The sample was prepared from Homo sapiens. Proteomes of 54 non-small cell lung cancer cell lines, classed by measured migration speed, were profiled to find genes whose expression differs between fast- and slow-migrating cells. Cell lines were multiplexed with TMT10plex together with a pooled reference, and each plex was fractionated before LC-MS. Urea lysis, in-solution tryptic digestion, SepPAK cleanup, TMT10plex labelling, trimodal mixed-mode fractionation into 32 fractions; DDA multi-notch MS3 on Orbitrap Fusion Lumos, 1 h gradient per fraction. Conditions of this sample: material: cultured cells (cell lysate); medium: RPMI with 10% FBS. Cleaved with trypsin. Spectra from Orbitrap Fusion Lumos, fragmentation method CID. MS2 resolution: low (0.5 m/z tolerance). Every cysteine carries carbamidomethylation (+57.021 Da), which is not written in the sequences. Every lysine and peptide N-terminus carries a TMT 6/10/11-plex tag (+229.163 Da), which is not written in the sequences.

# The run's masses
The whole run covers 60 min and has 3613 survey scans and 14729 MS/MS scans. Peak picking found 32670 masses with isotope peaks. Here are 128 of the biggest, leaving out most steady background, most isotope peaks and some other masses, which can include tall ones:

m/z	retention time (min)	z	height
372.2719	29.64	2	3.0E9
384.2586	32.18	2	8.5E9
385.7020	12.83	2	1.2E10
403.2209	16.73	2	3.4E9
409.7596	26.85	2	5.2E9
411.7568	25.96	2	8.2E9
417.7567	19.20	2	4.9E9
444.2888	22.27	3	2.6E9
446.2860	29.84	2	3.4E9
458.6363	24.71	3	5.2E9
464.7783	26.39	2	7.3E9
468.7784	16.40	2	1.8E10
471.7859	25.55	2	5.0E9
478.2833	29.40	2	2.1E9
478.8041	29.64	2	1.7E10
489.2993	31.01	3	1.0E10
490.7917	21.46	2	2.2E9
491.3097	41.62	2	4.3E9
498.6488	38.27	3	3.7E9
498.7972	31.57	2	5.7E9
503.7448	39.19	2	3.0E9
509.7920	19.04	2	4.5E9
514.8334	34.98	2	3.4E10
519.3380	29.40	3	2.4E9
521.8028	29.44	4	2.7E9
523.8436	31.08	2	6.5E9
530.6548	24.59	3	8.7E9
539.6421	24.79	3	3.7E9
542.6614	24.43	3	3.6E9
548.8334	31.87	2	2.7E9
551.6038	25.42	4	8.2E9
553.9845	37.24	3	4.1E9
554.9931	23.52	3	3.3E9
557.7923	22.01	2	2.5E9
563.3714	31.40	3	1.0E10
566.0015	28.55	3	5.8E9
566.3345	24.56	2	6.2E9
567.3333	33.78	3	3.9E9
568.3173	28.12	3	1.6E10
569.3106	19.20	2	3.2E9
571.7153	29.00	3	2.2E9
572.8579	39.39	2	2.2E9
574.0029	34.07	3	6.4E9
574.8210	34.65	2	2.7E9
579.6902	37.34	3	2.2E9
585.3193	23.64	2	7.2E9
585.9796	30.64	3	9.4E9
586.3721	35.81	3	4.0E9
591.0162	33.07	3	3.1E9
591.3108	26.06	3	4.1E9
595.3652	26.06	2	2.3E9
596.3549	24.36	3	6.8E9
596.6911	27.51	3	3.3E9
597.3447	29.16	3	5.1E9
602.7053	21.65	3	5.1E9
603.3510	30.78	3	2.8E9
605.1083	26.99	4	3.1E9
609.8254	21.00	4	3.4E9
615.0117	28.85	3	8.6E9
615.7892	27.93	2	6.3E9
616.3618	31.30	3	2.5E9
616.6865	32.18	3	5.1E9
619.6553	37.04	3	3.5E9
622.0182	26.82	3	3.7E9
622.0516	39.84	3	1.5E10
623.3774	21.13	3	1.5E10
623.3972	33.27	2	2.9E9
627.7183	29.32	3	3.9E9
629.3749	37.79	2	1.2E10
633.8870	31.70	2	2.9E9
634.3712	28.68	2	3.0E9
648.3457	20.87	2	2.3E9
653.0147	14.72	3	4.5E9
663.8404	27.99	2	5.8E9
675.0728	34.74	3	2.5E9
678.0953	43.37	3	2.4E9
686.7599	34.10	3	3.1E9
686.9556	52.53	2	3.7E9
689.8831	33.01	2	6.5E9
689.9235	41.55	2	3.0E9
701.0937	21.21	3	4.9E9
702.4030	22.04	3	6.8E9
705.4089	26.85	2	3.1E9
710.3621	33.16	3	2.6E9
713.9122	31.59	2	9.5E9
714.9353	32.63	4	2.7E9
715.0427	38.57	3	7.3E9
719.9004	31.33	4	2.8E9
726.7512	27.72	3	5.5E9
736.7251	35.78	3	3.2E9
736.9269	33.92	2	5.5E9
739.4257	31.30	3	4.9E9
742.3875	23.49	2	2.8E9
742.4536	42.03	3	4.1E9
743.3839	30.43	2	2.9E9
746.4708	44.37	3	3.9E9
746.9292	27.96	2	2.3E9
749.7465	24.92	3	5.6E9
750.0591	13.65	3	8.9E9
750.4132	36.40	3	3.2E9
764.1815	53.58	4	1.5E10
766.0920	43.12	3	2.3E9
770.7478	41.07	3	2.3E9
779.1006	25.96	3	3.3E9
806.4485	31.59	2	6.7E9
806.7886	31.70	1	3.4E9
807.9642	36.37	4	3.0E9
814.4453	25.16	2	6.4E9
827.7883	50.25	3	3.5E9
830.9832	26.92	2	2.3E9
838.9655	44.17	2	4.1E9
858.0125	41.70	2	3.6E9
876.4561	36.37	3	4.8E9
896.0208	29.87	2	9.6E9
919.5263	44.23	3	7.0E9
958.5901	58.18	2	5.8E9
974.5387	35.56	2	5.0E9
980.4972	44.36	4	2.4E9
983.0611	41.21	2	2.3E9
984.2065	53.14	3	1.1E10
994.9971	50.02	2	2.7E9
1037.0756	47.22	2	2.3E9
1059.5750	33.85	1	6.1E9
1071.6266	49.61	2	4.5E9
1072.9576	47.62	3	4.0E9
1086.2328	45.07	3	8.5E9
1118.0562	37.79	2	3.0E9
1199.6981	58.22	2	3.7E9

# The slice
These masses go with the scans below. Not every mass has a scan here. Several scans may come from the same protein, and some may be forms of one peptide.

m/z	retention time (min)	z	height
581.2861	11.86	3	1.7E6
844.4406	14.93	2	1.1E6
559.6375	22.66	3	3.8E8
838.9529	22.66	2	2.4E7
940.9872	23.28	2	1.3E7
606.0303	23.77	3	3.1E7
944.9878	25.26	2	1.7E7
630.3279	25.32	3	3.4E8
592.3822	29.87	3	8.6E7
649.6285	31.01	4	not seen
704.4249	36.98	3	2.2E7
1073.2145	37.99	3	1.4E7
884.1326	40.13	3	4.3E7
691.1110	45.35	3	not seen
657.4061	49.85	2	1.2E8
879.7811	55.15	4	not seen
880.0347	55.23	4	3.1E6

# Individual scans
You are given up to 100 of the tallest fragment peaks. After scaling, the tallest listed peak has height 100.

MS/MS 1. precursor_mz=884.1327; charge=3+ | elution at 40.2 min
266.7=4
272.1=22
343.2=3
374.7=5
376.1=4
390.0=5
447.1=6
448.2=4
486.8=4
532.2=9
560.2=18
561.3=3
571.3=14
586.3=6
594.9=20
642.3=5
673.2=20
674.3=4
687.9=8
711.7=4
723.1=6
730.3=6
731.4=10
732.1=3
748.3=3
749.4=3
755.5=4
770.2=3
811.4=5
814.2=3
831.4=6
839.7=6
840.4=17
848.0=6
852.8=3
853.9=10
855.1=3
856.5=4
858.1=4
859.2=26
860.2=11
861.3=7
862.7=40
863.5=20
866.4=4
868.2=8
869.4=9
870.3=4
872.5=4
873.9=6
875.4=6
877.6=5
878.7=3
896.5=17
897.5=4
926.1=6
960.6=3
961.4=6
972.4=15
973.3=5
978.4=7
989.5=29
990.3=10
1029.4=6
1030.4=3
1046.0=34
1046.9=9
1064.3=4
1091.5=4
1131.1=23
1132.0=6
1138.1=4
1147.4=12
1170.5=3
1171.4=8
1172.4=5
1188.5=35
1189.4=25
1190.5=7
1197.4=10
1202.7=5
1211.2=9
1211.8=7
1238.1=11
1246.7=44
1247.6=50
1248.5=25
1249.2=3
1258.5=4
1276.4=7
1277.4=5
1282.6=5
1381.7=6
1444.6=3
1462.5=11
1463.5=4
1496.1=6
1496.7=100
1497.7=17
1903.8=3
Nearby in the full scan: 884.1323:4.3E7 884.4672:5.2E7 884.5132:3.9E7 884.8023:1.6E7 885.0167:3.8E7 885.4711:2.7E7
Peptide call: CGIIGEIGCSWPLTESERK (0.99)
From: N-acetyltaurine hydrolase (PTER, Q96BW5)
Fragment matches: 1188.5 = y8 | 1046.0 = y16^2+ | 989.5 = y15^2+ | 859.2 = b6 | 1131.1 = y18^2+ | 673.2 = b4 | 594.9 = y8^2+ | 560.2 = b3 | 840.4 = y12^2+ | 896.5 = y13^2+ | 972.4 = b7 | 1462.5 = b11 | 860.2 = b6 isotope | 731.4 = y10^2+ | 532.2 = y2 | 687.9 = y9^2+ | 1276.4 = b10 | 978.4 = y6 | 447.1 = b2 | 1029.4 = b8 | 811.4 = y11^2+ | 374.7 = y4^2+ | 390.0 = b1 | 1277.4 = b10 isotope | 973.3 = b7 isotope | 1258.5 = b10-H2O | 674.3 = b4 isotope | 1091.5 = y7 | 1463.5 = b11 isotope | 1138.1 = b18^2+ | 376.1 = y1 | 561.3 = b3 isotope | 1030.4 = b8 isotope | 1903.8 = y14-NH3 | 748.3 = y4 | 1170.5 = y8-H2O

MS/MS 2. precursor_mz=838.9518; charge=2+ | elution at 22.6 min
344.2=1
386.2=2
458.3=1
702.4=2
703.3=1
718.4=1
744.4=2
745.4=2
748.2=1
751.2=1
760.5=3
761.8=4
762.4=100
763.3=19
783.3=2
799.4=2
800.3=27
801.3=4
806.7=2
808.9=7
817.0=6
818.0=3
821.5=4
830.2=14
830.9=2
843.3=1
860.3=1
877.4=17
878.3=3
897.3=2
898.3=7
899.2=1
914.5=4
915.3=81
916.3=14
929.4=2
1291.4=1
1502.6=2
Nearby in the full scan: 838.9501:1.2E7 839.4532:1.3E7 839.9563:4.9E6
Peptide call: RQNGDDPLLTYR (0.90)
From: Prelamin-A/C (LMNA, P02545)
Fragment matches: 762.4 = y6 | 915.3 = b6 | 800.3 = b5 | 763.3 = y6 isotope | 877.4 = y7 | 916.3 = b6 isotope | 830.2 = p-H2O^2+ | 898.3 = b6-NH3 | 801.3 = b5 isotope | 878.3 = y7 isotope | 897.3 = b6-H2O | 783.3 = b5-NH3 | 745.4 = y6-NH3 | 744.4 = y6-H2O | 899.2 = b6-NH3 isotope

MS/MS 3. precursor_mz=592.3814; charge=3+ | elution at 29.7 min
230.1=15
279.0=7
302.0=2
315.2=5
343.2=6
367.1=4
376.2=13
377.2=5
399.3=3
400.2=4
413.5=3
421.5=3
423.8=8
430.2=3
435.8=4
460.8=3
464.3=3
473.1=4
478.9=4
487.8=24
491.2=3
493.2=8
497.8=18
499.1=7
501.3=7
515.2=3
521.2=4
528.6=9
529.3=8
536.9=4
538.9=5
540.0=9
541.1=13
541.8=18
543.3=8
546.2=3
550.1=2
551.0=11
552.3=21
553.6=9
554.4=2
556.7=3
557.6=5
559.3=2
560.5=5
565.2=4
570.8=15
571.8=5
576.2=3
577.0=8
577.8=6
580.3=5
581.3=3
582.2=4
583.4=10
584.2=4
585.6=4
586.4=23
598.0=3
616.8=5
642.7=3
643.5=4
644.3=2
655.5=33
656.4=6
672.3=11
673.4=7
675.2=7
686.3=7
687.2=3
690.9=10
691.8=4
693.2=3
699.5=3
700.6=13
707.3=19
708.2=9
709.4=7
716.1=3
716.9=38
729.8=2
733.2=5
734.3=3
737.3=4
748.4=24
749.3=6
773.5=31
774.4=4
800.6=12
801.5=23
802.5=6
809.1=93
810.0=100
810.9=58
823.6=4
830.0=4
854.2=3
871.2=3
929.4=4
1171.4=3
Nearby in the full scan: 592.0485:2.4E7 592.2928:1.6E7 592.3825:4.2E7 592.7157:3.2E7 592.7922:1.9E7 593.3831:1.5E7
Peptide call: ISLEEQLKK (0.99)
From: Rab GTPase-binding effector protein 1 (RABEP1, Q15276)
Fragment matches: 716.9 = y8^2+ | 487.8 = y4^2+ | 586.4 = p-H2O^3+ | 801.5 = b5 | 552.3 = y5^2+ | 376.2 = y1 | 700.6 = b8^2+ | 672.3 = b4 | 423.8 = y3^2+ | 543.3 = b3 | 343.2 = b1 | 802.5 = b5 isotope | 377.2 = y1 isotope | 315.2 = a1 | 929.4 = b6 | 430.2 = b2

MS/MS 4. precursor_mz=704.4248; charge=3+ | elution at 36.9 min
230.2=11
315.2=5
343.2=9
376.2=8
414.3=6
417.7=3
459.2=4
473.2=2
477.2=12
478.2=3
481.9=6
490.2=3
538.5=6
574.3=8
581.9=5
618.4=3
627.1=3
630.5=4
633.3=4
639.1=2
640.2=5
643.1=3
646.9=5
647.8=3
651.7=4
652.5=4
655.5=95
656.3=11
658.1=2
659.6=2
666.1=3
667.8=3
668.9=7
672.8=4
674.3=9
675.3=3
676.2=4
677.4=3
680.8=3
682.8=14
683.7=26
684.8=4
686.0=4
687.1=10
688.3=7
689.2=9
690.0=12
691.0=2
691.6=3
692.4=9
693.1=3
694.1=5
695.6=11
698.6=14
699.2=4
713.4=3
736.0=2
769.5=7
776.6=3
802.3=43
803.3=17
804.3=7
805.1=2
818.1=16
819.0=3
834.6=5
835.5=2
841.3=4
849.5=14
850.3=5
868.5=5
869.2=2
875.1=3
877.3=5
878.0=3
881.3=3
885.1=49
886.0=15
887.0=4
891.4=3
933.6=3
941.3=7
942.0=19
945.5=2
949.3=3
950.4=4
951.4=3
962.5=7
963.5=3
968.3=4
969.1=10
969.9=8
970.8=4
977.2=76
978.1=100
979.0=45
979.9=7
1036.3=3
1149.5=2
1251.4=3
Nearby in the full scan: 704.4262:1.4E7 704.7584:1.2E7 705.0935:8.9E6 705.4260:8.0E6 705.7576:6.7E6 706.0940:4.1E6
Peptide call: IACLDFSLQKTK (0.99)
From: T-complex protein 1 subunit alpha (TCP1, P17987)
Fragment matches: 655.5 = y7^2+ | 885.1 = y11^2+ | 802.3 = b5 | 803.3 = b5 isotope | 818.1 = b10^2+ | 849.5 = y10^2+ | 698.6 = p-H2O^3+ | 477.2 = y2 | 687.1 = b4 | 343.2 = b1 | 574.3 = b3 | 376.2 = y1 | 769.5 = y9^2+ | 962.5 = y4 | 414.3 = b2 | 581.9 = y6^2+ | 834.6 = y3 | 315.2 = a1 | 963.5 = y4 isotope | 1036.3 = b7 | 478.2 = y2 isotope | 949.3 = b6 | 835.5 = y3 isotope | 1149.5 = b8

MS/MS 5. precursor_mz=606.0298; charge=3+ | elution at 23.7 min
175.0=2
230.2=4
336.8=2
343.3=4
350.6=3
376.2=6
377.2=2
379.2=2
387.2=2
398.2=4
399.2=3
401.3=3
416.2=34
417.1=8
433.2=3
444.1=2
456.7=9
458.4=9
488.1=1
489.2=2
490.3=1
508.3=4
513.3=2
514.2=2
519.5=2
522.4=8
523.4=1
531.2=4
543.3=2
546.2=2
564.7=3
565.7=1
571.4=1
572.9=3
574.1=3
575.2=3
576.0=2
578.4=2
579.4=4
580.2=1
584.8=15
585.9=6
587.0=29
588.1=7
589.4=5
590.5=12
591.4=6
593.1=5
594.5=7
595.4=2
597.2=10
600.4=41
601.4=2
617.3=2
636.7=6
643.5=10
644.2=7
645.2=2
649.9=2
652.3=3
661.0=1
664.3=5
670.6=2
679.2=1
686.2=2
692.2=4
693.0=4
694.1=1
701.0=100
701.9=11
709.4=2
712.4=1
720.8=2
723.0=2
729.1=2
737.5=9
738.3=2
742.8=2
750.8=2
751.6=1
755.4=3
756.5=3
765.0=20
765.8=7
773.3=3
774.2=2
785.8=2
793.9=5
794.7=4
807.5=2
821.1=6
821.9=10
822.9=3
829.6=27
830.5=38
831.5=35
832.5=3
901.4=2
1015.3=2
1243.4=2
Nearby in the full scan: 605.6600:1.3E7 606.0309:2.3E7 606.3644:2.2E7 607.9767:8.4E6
Peptide call: LKTNQEIDQLR (0.99)
From: Progesterone-induced-blocking factor 1 (PIBF1, Q8WXW3)
Fragment matches: 701.0 = b8^2+ | 600.4 = p-H2O^3+ | 416.2 = y3 | 587.0 = b6^2+ | 765.0 = b9^2+ | 821.9 = b10^2+ | 643.5 = b7^2+ | 458.4 = b4^2+ | 737.5 = y10^2+ | 522.4 = b5^2+ | 417.1 = y3 isotope | 508.3 = y8^2+ | 531.2 = y4 | 398.2 = y3-H2O | 343.3 = b1 | 773.3 = y6 | 175.0 = y1

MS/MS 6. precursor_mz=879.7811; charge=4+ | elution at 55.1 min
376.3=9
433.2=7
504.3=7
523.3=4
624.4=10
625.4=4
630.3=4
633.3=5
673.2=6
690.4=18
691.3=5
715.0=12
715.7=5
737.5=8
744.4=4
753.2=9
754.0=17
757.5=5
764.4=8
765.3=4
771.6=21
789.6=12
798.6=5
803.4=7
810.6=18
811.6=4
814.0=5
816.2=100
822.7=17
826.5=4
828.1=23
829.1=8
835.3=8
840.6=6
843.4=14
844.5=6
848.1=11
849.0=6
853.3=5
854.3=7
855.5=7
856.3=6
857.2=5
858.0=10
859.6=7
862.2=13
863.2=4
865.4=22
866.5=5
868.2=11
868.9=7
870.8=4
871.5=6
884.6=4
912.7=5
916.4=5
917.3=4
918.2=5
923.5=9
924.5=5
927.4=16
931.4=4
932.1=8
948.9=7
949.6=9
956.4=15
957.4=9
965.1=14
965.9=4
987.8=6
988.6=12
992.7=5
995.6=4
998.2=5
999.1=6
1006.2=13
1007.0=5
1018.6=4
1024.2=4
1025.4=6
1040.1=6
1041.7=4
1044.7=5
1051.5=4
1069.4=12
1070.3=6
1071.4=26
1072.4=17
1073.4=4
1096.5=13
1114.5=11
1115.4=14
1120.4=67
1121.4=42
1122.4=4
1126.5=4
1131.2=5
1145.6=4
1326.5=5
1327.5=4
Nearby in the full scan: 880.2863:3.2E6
Peptide call: GITENVLDKILIENPKQWLTFK (0.99)
From: N-acetyltaurine hydrolase (PTER, Q96BW5)
Fragment matches: 816.2 = y14^3+ | 1071.4 = b8 | 828.1 = b11^2+ | 865.4 = b17^3+ | 771.6 = b10^2+ | 810.6 = y9^2+ | 822.7 = b16^3+ | 1072.4 = b8 isotope | 927.4 = b18^3+ | 956.4 = b7 | 843.4 = b6 | 965.1 = b19^3+ | 1006.2 = b14^2+ or y19^3+ | 715.0 = b9^2+ | 624.4 = y3 | 376.3 = y1 | 753.2 = y8^2+ | 957.4 = b7 isotope | 923.5 = y5 | 737.5 = y4 | 844.5 = b6 isotope | 924.5 = y5 isotope | 1051.5 = y6 | 744.4 = b5 | 523.3 = y2 | 630.3 = b4 | 625.4 = y3 isotope

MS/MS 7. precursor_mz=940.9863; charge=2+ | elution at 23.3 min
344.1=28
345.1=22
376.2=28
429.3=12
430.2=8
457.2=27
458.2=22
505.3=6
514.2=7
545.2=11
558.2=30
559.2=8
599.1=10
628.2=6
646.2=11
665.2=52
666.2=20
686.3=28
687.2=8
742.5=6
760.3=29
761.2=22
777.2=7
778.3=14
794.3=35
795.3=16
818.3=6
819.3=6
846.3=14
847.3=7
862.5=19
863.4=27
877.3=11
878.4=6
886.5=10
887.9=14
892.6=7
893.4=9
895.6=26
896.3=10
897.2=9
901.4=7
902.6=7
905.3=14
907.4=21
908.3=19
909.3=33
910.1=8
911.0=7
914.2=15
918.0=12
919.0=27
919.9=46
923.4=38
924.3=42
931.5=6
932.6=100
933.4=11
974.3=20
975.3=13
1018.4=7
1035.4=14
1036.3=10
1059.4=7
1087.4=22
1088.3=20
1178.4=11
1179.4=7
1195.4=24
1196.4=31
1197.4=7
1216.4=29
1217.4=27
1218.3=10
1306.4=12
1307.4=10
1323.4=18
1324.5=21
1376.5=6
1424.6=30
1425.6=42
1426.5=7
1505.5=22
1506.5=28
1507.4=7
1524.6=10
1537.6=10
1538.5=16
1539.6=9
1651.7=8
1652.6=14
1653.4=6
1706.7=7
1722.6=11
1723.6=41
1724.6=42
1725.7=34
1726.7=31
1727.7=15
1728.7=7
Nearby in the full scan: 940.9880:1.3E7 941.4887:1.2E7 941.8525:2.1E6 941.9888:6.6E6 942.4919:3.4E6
Peptide call: NLTQCQLECEK (0.99)
From: Progesterone-induced-blocking factor 1 (PIBF1, Q8WXW3)
Fragment matches: 665.2 = y3 | 794.3 = y4 | 1424.6 = y9 | 558.2 = b3 | 1216.4 = b8 | 686.3 = b4 | 344.1 = b1 | 376.2 = y1 | 457.2 = b2 | 1217.4 = b8 isotope | 1195.4 = y7 | 1505.5 = b10 | 1087.4 = b7 | 907.4 = y5 | 974.3 = b6 | 666.2 = y3 isotope | 1323.4 = y8 | 795.3 = y4 isotope | 846.3 = b5 | 1035.4 = y6 | 975.3 = b6 isotope | 429.3 = a2 | 1537.6 = y10 | 1036.3 = y6 isotope | 559.2 = b3 isotope | 687.2 = b4 isotope | 1059.4 = a7 | 847.3 = b5 isotope | 1018.4 = y6-NH3 | 777.2 = y4-NH3 | 505.3 = y2 | 818.3 = a5 | 1376.5 = b9

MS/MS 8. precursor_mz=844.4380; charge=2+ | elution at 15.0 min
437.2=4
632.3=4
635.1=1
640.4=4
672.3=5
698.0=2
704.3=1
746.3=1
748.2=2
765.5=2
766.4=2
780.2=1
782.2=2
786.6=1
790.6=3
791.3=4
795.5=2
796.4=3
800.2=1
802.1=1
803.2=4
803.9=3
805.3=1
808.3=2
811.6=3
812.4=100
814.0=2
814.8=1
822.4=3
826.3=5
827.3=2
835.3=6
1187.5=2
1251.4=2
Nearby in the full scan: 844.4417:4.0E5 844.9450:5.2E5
Peptide call: DM[+15.9949]TGKEDVYR (0.60) / none of these (0.40)
From: Coatomer subunit gamma-2 (COPG2, Q9UBF2), if the peptide is right
Fragment matches: 672.3 = y9^2+ | 437.2 = y3 | 632.3 = b4-H2O | 1251.4 = b7

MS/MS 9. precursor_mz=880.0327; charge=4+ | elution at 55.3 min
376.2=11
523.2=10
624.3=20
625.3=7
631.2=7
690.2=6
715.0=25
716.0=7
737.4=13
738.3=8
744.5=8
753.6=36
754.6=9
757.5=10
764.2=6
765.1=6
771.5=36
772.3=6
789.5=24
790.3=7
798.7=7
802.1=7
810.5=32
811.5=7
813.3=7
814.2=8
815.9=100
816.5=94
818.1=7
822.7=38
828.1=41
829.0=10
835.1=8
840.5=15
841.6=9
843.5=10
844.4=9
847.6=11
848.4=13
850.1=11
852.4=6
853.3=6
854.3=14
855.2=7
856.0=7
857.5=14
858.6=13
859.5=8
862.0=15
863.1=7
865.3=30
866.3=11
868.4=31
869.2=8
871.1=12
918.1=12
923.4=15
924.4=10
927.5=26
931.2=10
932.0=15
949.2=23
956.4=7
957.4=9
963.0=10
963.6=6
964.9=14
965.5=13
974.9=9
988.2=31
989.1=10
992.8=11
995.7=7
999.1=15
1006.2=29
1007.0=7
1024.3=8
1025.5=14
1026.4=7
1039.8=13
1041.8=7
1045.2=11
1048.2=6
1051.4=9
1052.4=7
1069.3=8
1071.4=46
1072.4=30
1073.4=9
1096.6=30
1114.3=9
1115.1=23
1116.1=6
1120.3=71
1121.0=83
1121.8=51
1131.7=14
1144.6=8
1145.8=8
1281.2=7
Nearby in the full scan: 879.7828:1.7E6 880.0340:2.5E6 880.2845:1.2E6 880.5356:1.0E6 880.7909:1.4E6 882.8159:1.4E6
Peptide call: GITENVLDKILIENPKQWLTFK as its M+1 isotope (0.60) / GITENVLDKILIEN[+0.9840]PKQWLTFK (0.20) / GITENVLDKILIENPKQ[+0.9840]WLTFK (0.10)
From: N-acetyltaurine hydrolase (PTER, Q96BW5)
Fragment matches (first sequence): 815.9 = y14^3+ | 1071.4 = b8 | 828.1 = b11^2+ | 822.7 = b16^3+ | 753.6 = y8^2+ | 771.5 = b10^2+ | 810.5 = y9^2+ | 988.2 = y12^2+ | 865.3 = b17^3+ | 1072.4 = b8 isotope | 1006.2 = b14^2+ or y19^3+ | 715.0 = b9^2+ | 949.2 = b13^2+ | 624.3 = y3 | 932.0 = y11^2+ | 923.4 = y5 | 854.3 = y15^3+ | 737.4 = y4 | 1039.8 = y20^3+ | 376.2 = y1 | 523.2 = y2 | 843.5 = b6 | 924.4 = y5 isotope | 1051.4 = y6 | 738.3 = y4 isotope | 744.5 = b5 | 1052.4 = y6 isotope | 956.4 = b7 | 625.3 = y3 isotope

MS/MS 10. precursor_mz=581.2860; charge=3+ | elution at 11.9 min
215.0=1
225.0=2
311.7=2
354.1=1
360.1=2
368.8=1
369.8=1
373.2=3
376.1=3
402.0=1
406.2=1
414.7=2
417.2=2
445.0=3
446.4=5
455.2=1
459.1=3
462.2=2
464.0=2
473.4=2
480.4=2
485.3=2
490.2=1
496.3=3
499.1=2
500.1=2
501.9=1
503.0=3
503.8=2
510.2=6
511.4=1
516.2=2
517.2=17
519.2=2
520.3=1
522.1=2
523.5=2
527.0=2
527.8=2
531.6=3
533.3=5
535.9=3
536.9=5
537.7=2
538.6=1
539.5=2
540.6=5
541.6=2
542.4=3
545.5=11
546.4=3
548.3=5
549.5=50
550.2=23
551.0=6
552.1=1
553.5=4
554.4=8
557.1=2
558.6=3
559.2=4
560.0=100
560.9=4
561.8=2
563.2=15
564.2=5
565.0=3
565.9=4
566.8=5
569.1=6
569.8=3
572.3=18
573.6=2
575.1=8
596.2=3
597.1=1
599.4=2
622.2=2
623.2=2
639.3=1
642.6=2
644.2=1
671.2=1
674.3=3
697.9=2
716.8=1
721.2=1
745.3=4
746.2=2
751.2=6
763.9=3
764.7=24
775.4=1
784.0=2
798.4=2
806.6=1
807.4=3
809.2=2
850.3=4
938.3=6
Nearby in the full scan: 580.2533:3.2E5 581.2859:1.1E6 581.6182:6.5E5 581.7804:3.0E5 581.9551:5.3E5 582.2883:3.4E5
Peptide call: not identified

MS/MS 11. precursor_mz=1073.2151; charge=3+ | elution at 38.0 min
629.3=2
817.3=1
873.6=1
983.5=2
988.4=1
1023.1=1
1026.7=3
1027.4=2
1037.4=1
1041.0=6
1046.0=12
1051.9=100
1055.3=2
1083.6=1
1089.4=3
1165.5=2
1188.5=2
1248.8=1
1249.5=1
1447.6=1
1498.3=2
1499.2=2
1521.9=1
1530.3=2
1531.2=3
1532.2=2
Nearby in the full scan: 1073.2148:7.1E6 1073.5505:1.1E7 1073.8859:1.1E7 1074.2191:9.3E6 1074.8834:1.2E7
Peptide call: SQM[+15.9949]ESMLISGYALNCVVGSQGMPKR (0.55) / SQMESM[+15.9949]LISGYALNCVVGSQGMPKR (0.35)
The fragments leave the site open.
From: T-complex protein 1 subunit alpha (TCP1, P17987)
Fragment matches (first sequence): 1089.4 = y8 | 1027.4 = y17^2+ | 1165.5 = b8 | 1188.5 = y9 | 629.3 = y3

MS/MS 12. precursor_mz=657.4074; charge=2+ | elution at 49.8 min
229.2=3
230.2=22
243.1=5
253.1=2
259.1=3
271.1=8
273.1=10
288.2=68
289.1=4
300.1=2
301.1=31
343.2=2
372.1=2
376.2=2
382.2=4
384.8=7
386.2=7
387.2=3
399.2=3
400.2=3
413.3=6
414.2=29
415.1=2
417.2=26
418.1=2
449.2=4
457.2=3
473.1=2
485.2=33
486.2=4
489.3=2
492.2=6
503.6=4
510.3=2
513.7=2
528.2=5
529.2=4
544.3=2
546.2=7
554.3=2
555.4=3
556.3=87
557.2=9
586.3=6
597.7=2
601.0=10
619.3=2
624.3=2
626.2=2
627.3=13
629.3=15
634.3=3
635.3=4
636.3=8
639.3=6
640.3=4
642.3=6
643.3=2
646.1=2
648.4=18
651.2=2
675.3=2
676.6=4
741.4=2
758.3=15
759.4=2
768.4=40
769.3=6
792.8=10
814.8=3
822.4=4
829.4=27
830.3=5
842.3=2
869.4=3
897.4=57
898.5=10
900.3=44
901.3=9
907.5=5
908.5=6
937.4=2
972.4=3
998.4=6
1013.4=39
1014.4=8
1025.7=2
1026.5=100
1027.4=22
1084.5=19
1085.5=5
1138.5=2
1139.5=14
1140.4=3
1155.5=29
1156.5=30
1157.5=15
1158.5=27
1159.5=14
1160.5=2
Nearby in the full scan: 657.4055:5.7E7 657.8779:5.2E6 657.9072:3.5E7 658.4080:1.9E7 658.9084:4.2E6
Peptide call: ALAAVLEELR (0.99)
From: Pentraxin-related protein PTX3 (PTX3, P26022)
Fragment matches: 1026.5 = b8 | 556.3 = b4 | 288.2 = y2 | 897.4 = b7 | 900.3 = y8 | 768.4 = b6 | 1013.4 = y9 | 485.2 = b3 | 301.1 = b1 | 414.2 = b2 | 829.4 = y7 | 417.2 = y3 | 1027.4 = b8 isotope | 648.4 = p-H2O^2+ | 758.3 = y6 | 1139.5 = b9 | 627.3 = a5 | 898.5 = b7 isotope | 273.1 = a1 | 901.3 = y8 isotope | 557.2 = b4 isotope | 1014.4 = y9 isotope | 271.1 = y2-NH3 | 546.2 = y4 | 386.2 = a2 | 642.3 = y5-NH3 | 769.3 = b6 isotope | 830.3 = y7 isotope | 486.2 = b3 isotope | 1140.4 = b9 isotope | 869.4 = a7 | 399.2 = y3-H2O | 457.2 = a3 | 643.3 = y5-NH3 isotope | 759.4 = y6 isotope | 418.1 = y3 isotope | 741.4 = y6-NH3

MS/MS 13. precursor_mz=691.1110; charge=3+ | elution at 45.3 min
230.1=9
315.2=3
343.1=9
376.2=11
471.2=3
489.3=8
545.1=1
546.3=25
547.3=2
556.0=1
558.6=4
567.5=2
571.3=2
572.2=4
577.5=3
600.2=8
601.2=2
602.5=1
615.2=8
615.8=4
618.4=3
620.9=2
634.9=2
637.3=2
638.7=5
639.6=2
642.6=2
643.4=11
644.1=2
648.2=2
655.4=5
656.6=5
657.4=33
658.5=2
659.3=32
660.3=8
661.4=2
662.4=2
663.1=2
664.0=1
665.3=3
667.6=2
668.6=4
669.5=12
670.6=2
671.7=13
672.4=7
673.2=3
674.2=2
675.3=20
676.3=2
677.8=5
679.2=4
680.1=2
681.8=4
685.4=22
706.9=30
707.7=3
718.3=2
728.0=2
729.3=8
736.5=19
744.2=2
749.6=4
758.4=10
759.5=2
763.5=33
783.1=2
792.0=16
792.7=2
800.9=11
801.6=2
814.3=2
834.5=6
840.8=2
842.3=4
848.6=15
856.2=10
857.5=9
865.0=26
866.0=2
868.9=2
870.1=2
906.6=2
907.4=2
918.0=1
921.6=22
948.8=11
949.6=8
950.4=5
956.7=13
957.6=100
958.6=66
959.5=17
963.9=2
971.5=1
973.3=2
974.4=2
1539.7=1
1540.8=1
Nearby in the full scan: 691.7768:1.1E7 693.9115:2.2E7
Peptide call: LQEELNKVLGIK (0.99)
From: Hyaluronan mediated motility receptor (HMMR, O75330)
Fragment matches: 657.4 = b7^2+ | 763.5 = b9^2+ | 659.3 = y4 | 706.9 = b8^2+ | 865.0 = y11^2+ | 546.3 = y3 | 685.4 = p-H2O^3+ | 736.5 = y9^2+ | 792.0 = b10^2+ or y10-H2O^2+ | 848.6 = b11^2+ | 671.7 = y8^2+ | 376.2 = y1 | 800.9 = y10^2+ | 758.4 = y5 | 856.2 = y11-H2O^2+ | 343.1 = b1 | 615.2 = y7^2+ | 600.2 = b3 | 729.3 = b4 | 660.3 = y4 isotope | 489.3 = y2 | 558.6 = y6^2+ | 842.3 = b5 | 471.2 = b2 | 315.2 = a1 | 547.3 = y3 isotope | 759.5 = y5 isotope | 601.2 = b3 isotope

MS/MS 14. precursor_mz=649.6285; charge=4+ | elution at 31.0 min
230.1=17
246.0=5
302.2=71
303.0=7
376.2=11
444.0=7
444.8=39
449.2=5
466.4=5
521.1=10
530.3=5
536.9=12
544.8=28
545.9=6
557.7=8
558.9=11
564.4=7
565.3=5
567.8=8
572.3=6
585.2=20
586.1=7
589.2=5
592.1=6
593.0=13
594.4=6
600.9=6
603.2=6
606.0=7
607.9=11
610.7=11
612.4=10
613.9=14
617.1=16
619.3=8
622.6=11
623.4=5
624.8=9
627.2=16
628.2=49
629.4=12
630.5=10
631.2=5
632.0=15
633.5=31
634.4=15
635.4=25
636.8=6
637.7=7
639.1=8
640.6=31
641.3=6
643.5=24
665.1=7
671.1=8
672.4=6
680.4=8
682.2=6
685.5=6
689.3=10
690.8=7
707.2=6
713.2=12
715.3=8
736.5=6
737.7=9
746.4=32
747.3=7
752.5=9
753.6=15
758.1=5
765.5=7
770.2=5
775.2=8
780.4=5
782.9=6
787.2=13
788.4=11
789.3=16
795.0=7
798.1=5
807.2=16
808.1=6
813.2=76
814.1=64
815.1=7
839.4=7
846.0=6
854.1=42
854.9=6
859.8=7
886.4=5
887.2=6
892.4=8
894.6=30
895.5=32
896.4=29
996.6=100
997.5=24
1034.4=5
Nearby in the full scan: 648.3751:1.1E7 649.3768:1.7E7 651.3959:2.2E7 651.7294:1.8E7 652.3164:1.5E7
Peptide call: EVSGIKAAYEAELGDARK as its M+1 isotope (0.99)
From: Prelamin-A/C (LMNA, P02545)
Fragment matches: 996.6 = b15^2+ | 302.2 = y3^2+ | 854.1 = b12^2+ | 444.8 = y6^2+ | 746.4 = y17^3+ | 789.3 = b11^2+ | 536.9 = b6^2+ | 713.2 = y16^3+ | 607.9 = b8^2+ | 376.2 = y1 | 689.3 = b9^2+ | 715.3 = b5

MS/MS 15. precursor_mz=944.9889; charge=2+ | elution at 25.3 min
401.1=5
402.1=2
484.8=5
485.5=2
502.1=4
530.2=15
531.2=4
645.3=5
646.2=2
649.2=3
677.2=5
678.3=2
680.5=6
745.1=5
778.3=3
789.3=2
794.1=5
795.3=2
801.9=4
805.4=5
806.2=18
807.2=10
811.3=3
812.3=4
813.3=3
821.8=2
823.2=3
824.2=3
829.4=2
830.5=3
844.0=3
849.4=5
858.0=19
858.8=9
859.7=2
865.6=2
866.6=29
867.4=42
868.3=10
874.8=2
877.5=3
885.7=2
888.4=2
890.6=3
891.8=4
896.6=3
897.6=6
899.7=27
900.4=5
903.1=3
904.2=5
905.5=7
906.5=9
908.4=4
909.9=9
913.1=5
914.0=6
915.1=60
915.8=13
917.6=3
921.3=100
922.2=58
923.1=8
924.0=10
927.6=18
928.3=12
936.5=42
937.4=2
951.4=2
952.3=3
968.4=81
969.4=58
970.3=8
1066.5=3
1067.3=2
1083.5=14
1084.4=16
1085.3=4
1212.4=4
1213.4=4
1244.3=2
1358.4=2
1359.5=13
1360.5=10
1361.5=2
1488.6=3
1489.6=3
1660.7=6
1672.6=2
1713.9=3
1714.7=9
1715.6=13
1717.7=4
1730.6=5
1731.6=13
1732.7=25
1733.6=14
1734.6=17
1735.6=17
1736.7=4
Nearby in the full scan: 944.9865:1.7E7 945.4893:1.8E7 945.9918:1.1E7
Peptide call: GNEFEDYCLKR (0.99)
From: Probable ATP-dependent RNA helicase DDX6 (DDX6, P26196)
Fragment matches: 921.3 = b6 | 968.4 = y5 | 969.4 = y5 isotope | 922.2 = b6 isotope | 858.0 = b10^2+ | 806.2 = b5 | 1084.4 = b7 | 530.2 = b3 | 1083.5 = y6 | 1359.5 = y8 | 1360.5 = y8 isotope | 807.2 = b5 isotope | 1714.7 = b10 | 401.1 = b2 | 805.4 = y4 | 677.2 = b4 | 645.3 = y3 | 484.8 = y5^2+ | 904.2 = b6-NH3 | 531.2 = b3 isotope | 801.9 = y10^2+ | 502.1 = a3 | 1085.3 = b7 isotope | 1212.4 = y7 | 778.3 = a5 | 1488.6 = y9 | 1489.6 = y9 isotope | 649.2 = a4 | 951.4 = y5-NH3 | 678.3 = b4 isotope | 646.2 = y3 isotope | 402.1 = b2 isotope | 1244.3 = b8 | 789.3 = b5-NH3

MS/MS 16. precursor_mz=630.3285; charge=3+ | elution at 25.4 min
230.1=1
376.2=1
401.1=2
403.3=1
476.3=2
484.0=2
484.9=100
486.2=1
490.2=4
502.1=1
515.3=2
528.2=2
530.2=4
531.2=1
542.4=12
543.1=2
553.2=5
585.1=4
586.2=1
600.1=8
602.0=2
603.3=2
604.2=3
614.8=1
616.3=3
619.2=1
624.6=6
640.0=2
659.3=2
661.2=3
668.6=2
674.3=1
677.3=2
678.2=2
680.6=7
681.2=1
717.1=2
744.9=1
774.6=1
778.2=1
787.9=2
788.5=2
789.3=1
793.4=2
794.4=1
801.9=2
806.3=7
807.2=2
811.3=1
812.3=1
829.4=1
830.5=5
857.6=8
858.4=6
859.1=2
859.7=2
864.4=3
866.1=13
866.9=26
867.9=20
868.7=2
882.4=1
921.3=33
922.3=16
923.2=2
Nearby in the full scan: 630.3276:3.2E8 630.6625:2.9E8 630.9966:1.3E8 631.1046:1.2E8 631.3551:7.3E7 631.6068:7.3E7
The same neutral mass as scan 15, in a different charge state and at about the same time. The peaks in common include that scan's b3, b5, b6 and y5^2+.
Peptide call: GNEFEDYCLKR (0.99)
From: Probable ATP-dependent RNA helicase DDX6 (DDX6, P26196)
Fragment matches: 484.9 = y5^2+ | 921.3 = b6 | 922.3 = b6 isotope | 542.4 = y6^2+ | 680.6 = y8^2+ | 806.3 = b5 | 530.2 = b3 | 807.2 = b5 isotope | 531.2 = b3 isotope

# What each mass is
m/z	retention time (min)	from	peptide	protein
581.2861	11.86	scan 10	unlabelled	-
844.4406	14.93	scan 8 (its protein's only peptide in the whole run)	DM[+15.9949]TGKEDVYR (uncertain)	COPG2, if the peptide is right (rests on one peptide)
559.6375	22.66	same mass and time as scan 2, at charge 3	RQNGDDPLLTYR	LMNA
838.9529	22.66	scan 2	RQNGDDPLLTYR	LMNA
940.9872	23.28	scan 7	NLTQCQLECEK	PIBF1
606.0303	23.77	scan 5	LKTNQEIDQLR	PIBF1
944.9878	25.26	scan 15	GNEFEDYCLKR	DDX6
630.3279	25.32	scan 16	GNEFEDYCLKR	DDX6
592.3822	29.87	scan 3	ISLEEQLKK	RABEP1
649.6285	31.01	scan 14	EVSGIKAAYEAELGDARK as its M+1 isotope	LMNA
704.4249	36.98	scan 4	IACLDFSLQKTK	TCP1
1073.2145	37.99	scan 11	SQM[+15.9949]ESMLISGYALNCVVGSQGMPKR (site uncertain)	TCP1
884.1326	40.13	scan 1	CGIIGEIGCSWPLTESERK	PTER
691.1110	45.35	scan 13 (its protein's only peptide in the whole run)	LQEELNKVLGIK	HMMR (rests on one peptide)
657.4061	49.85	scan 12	ALAAVLEELR	PTX3
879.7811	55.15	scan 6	GITENVLDKILIENPKQWLTFK	PTER
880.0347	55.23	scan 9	GITENVLDKILIENPKQWLTFK as its M+1 isotope (modification uncertain)	PTER

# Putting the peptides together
- Scans 1, 6 and 9: 2 peptides of N-acetyltaurine hydrolase (PTER, Q96BW5). These scans cover residues 164-182 and 328-349 of its 349 residues.
- Scans 2 and 14: 2 peptides of Prelamin-A/C (LMNA, P02545). These scans cover residues 73-90 and 471-482 of its 664 residues.
- Scans 4 and 11: 2 peptides of T-complex protein 1 subunit alpha (TCP1, P17987). These scans cover residues 204-228 and 234-245 of its 556 residues.
- Scans 5 and 7: 2 peptides of Progesterone-induced-blocking factor 1 (PIBF1, Q8WXW3). These scans cover residues 386-396 and 480-490 of its 757 residues.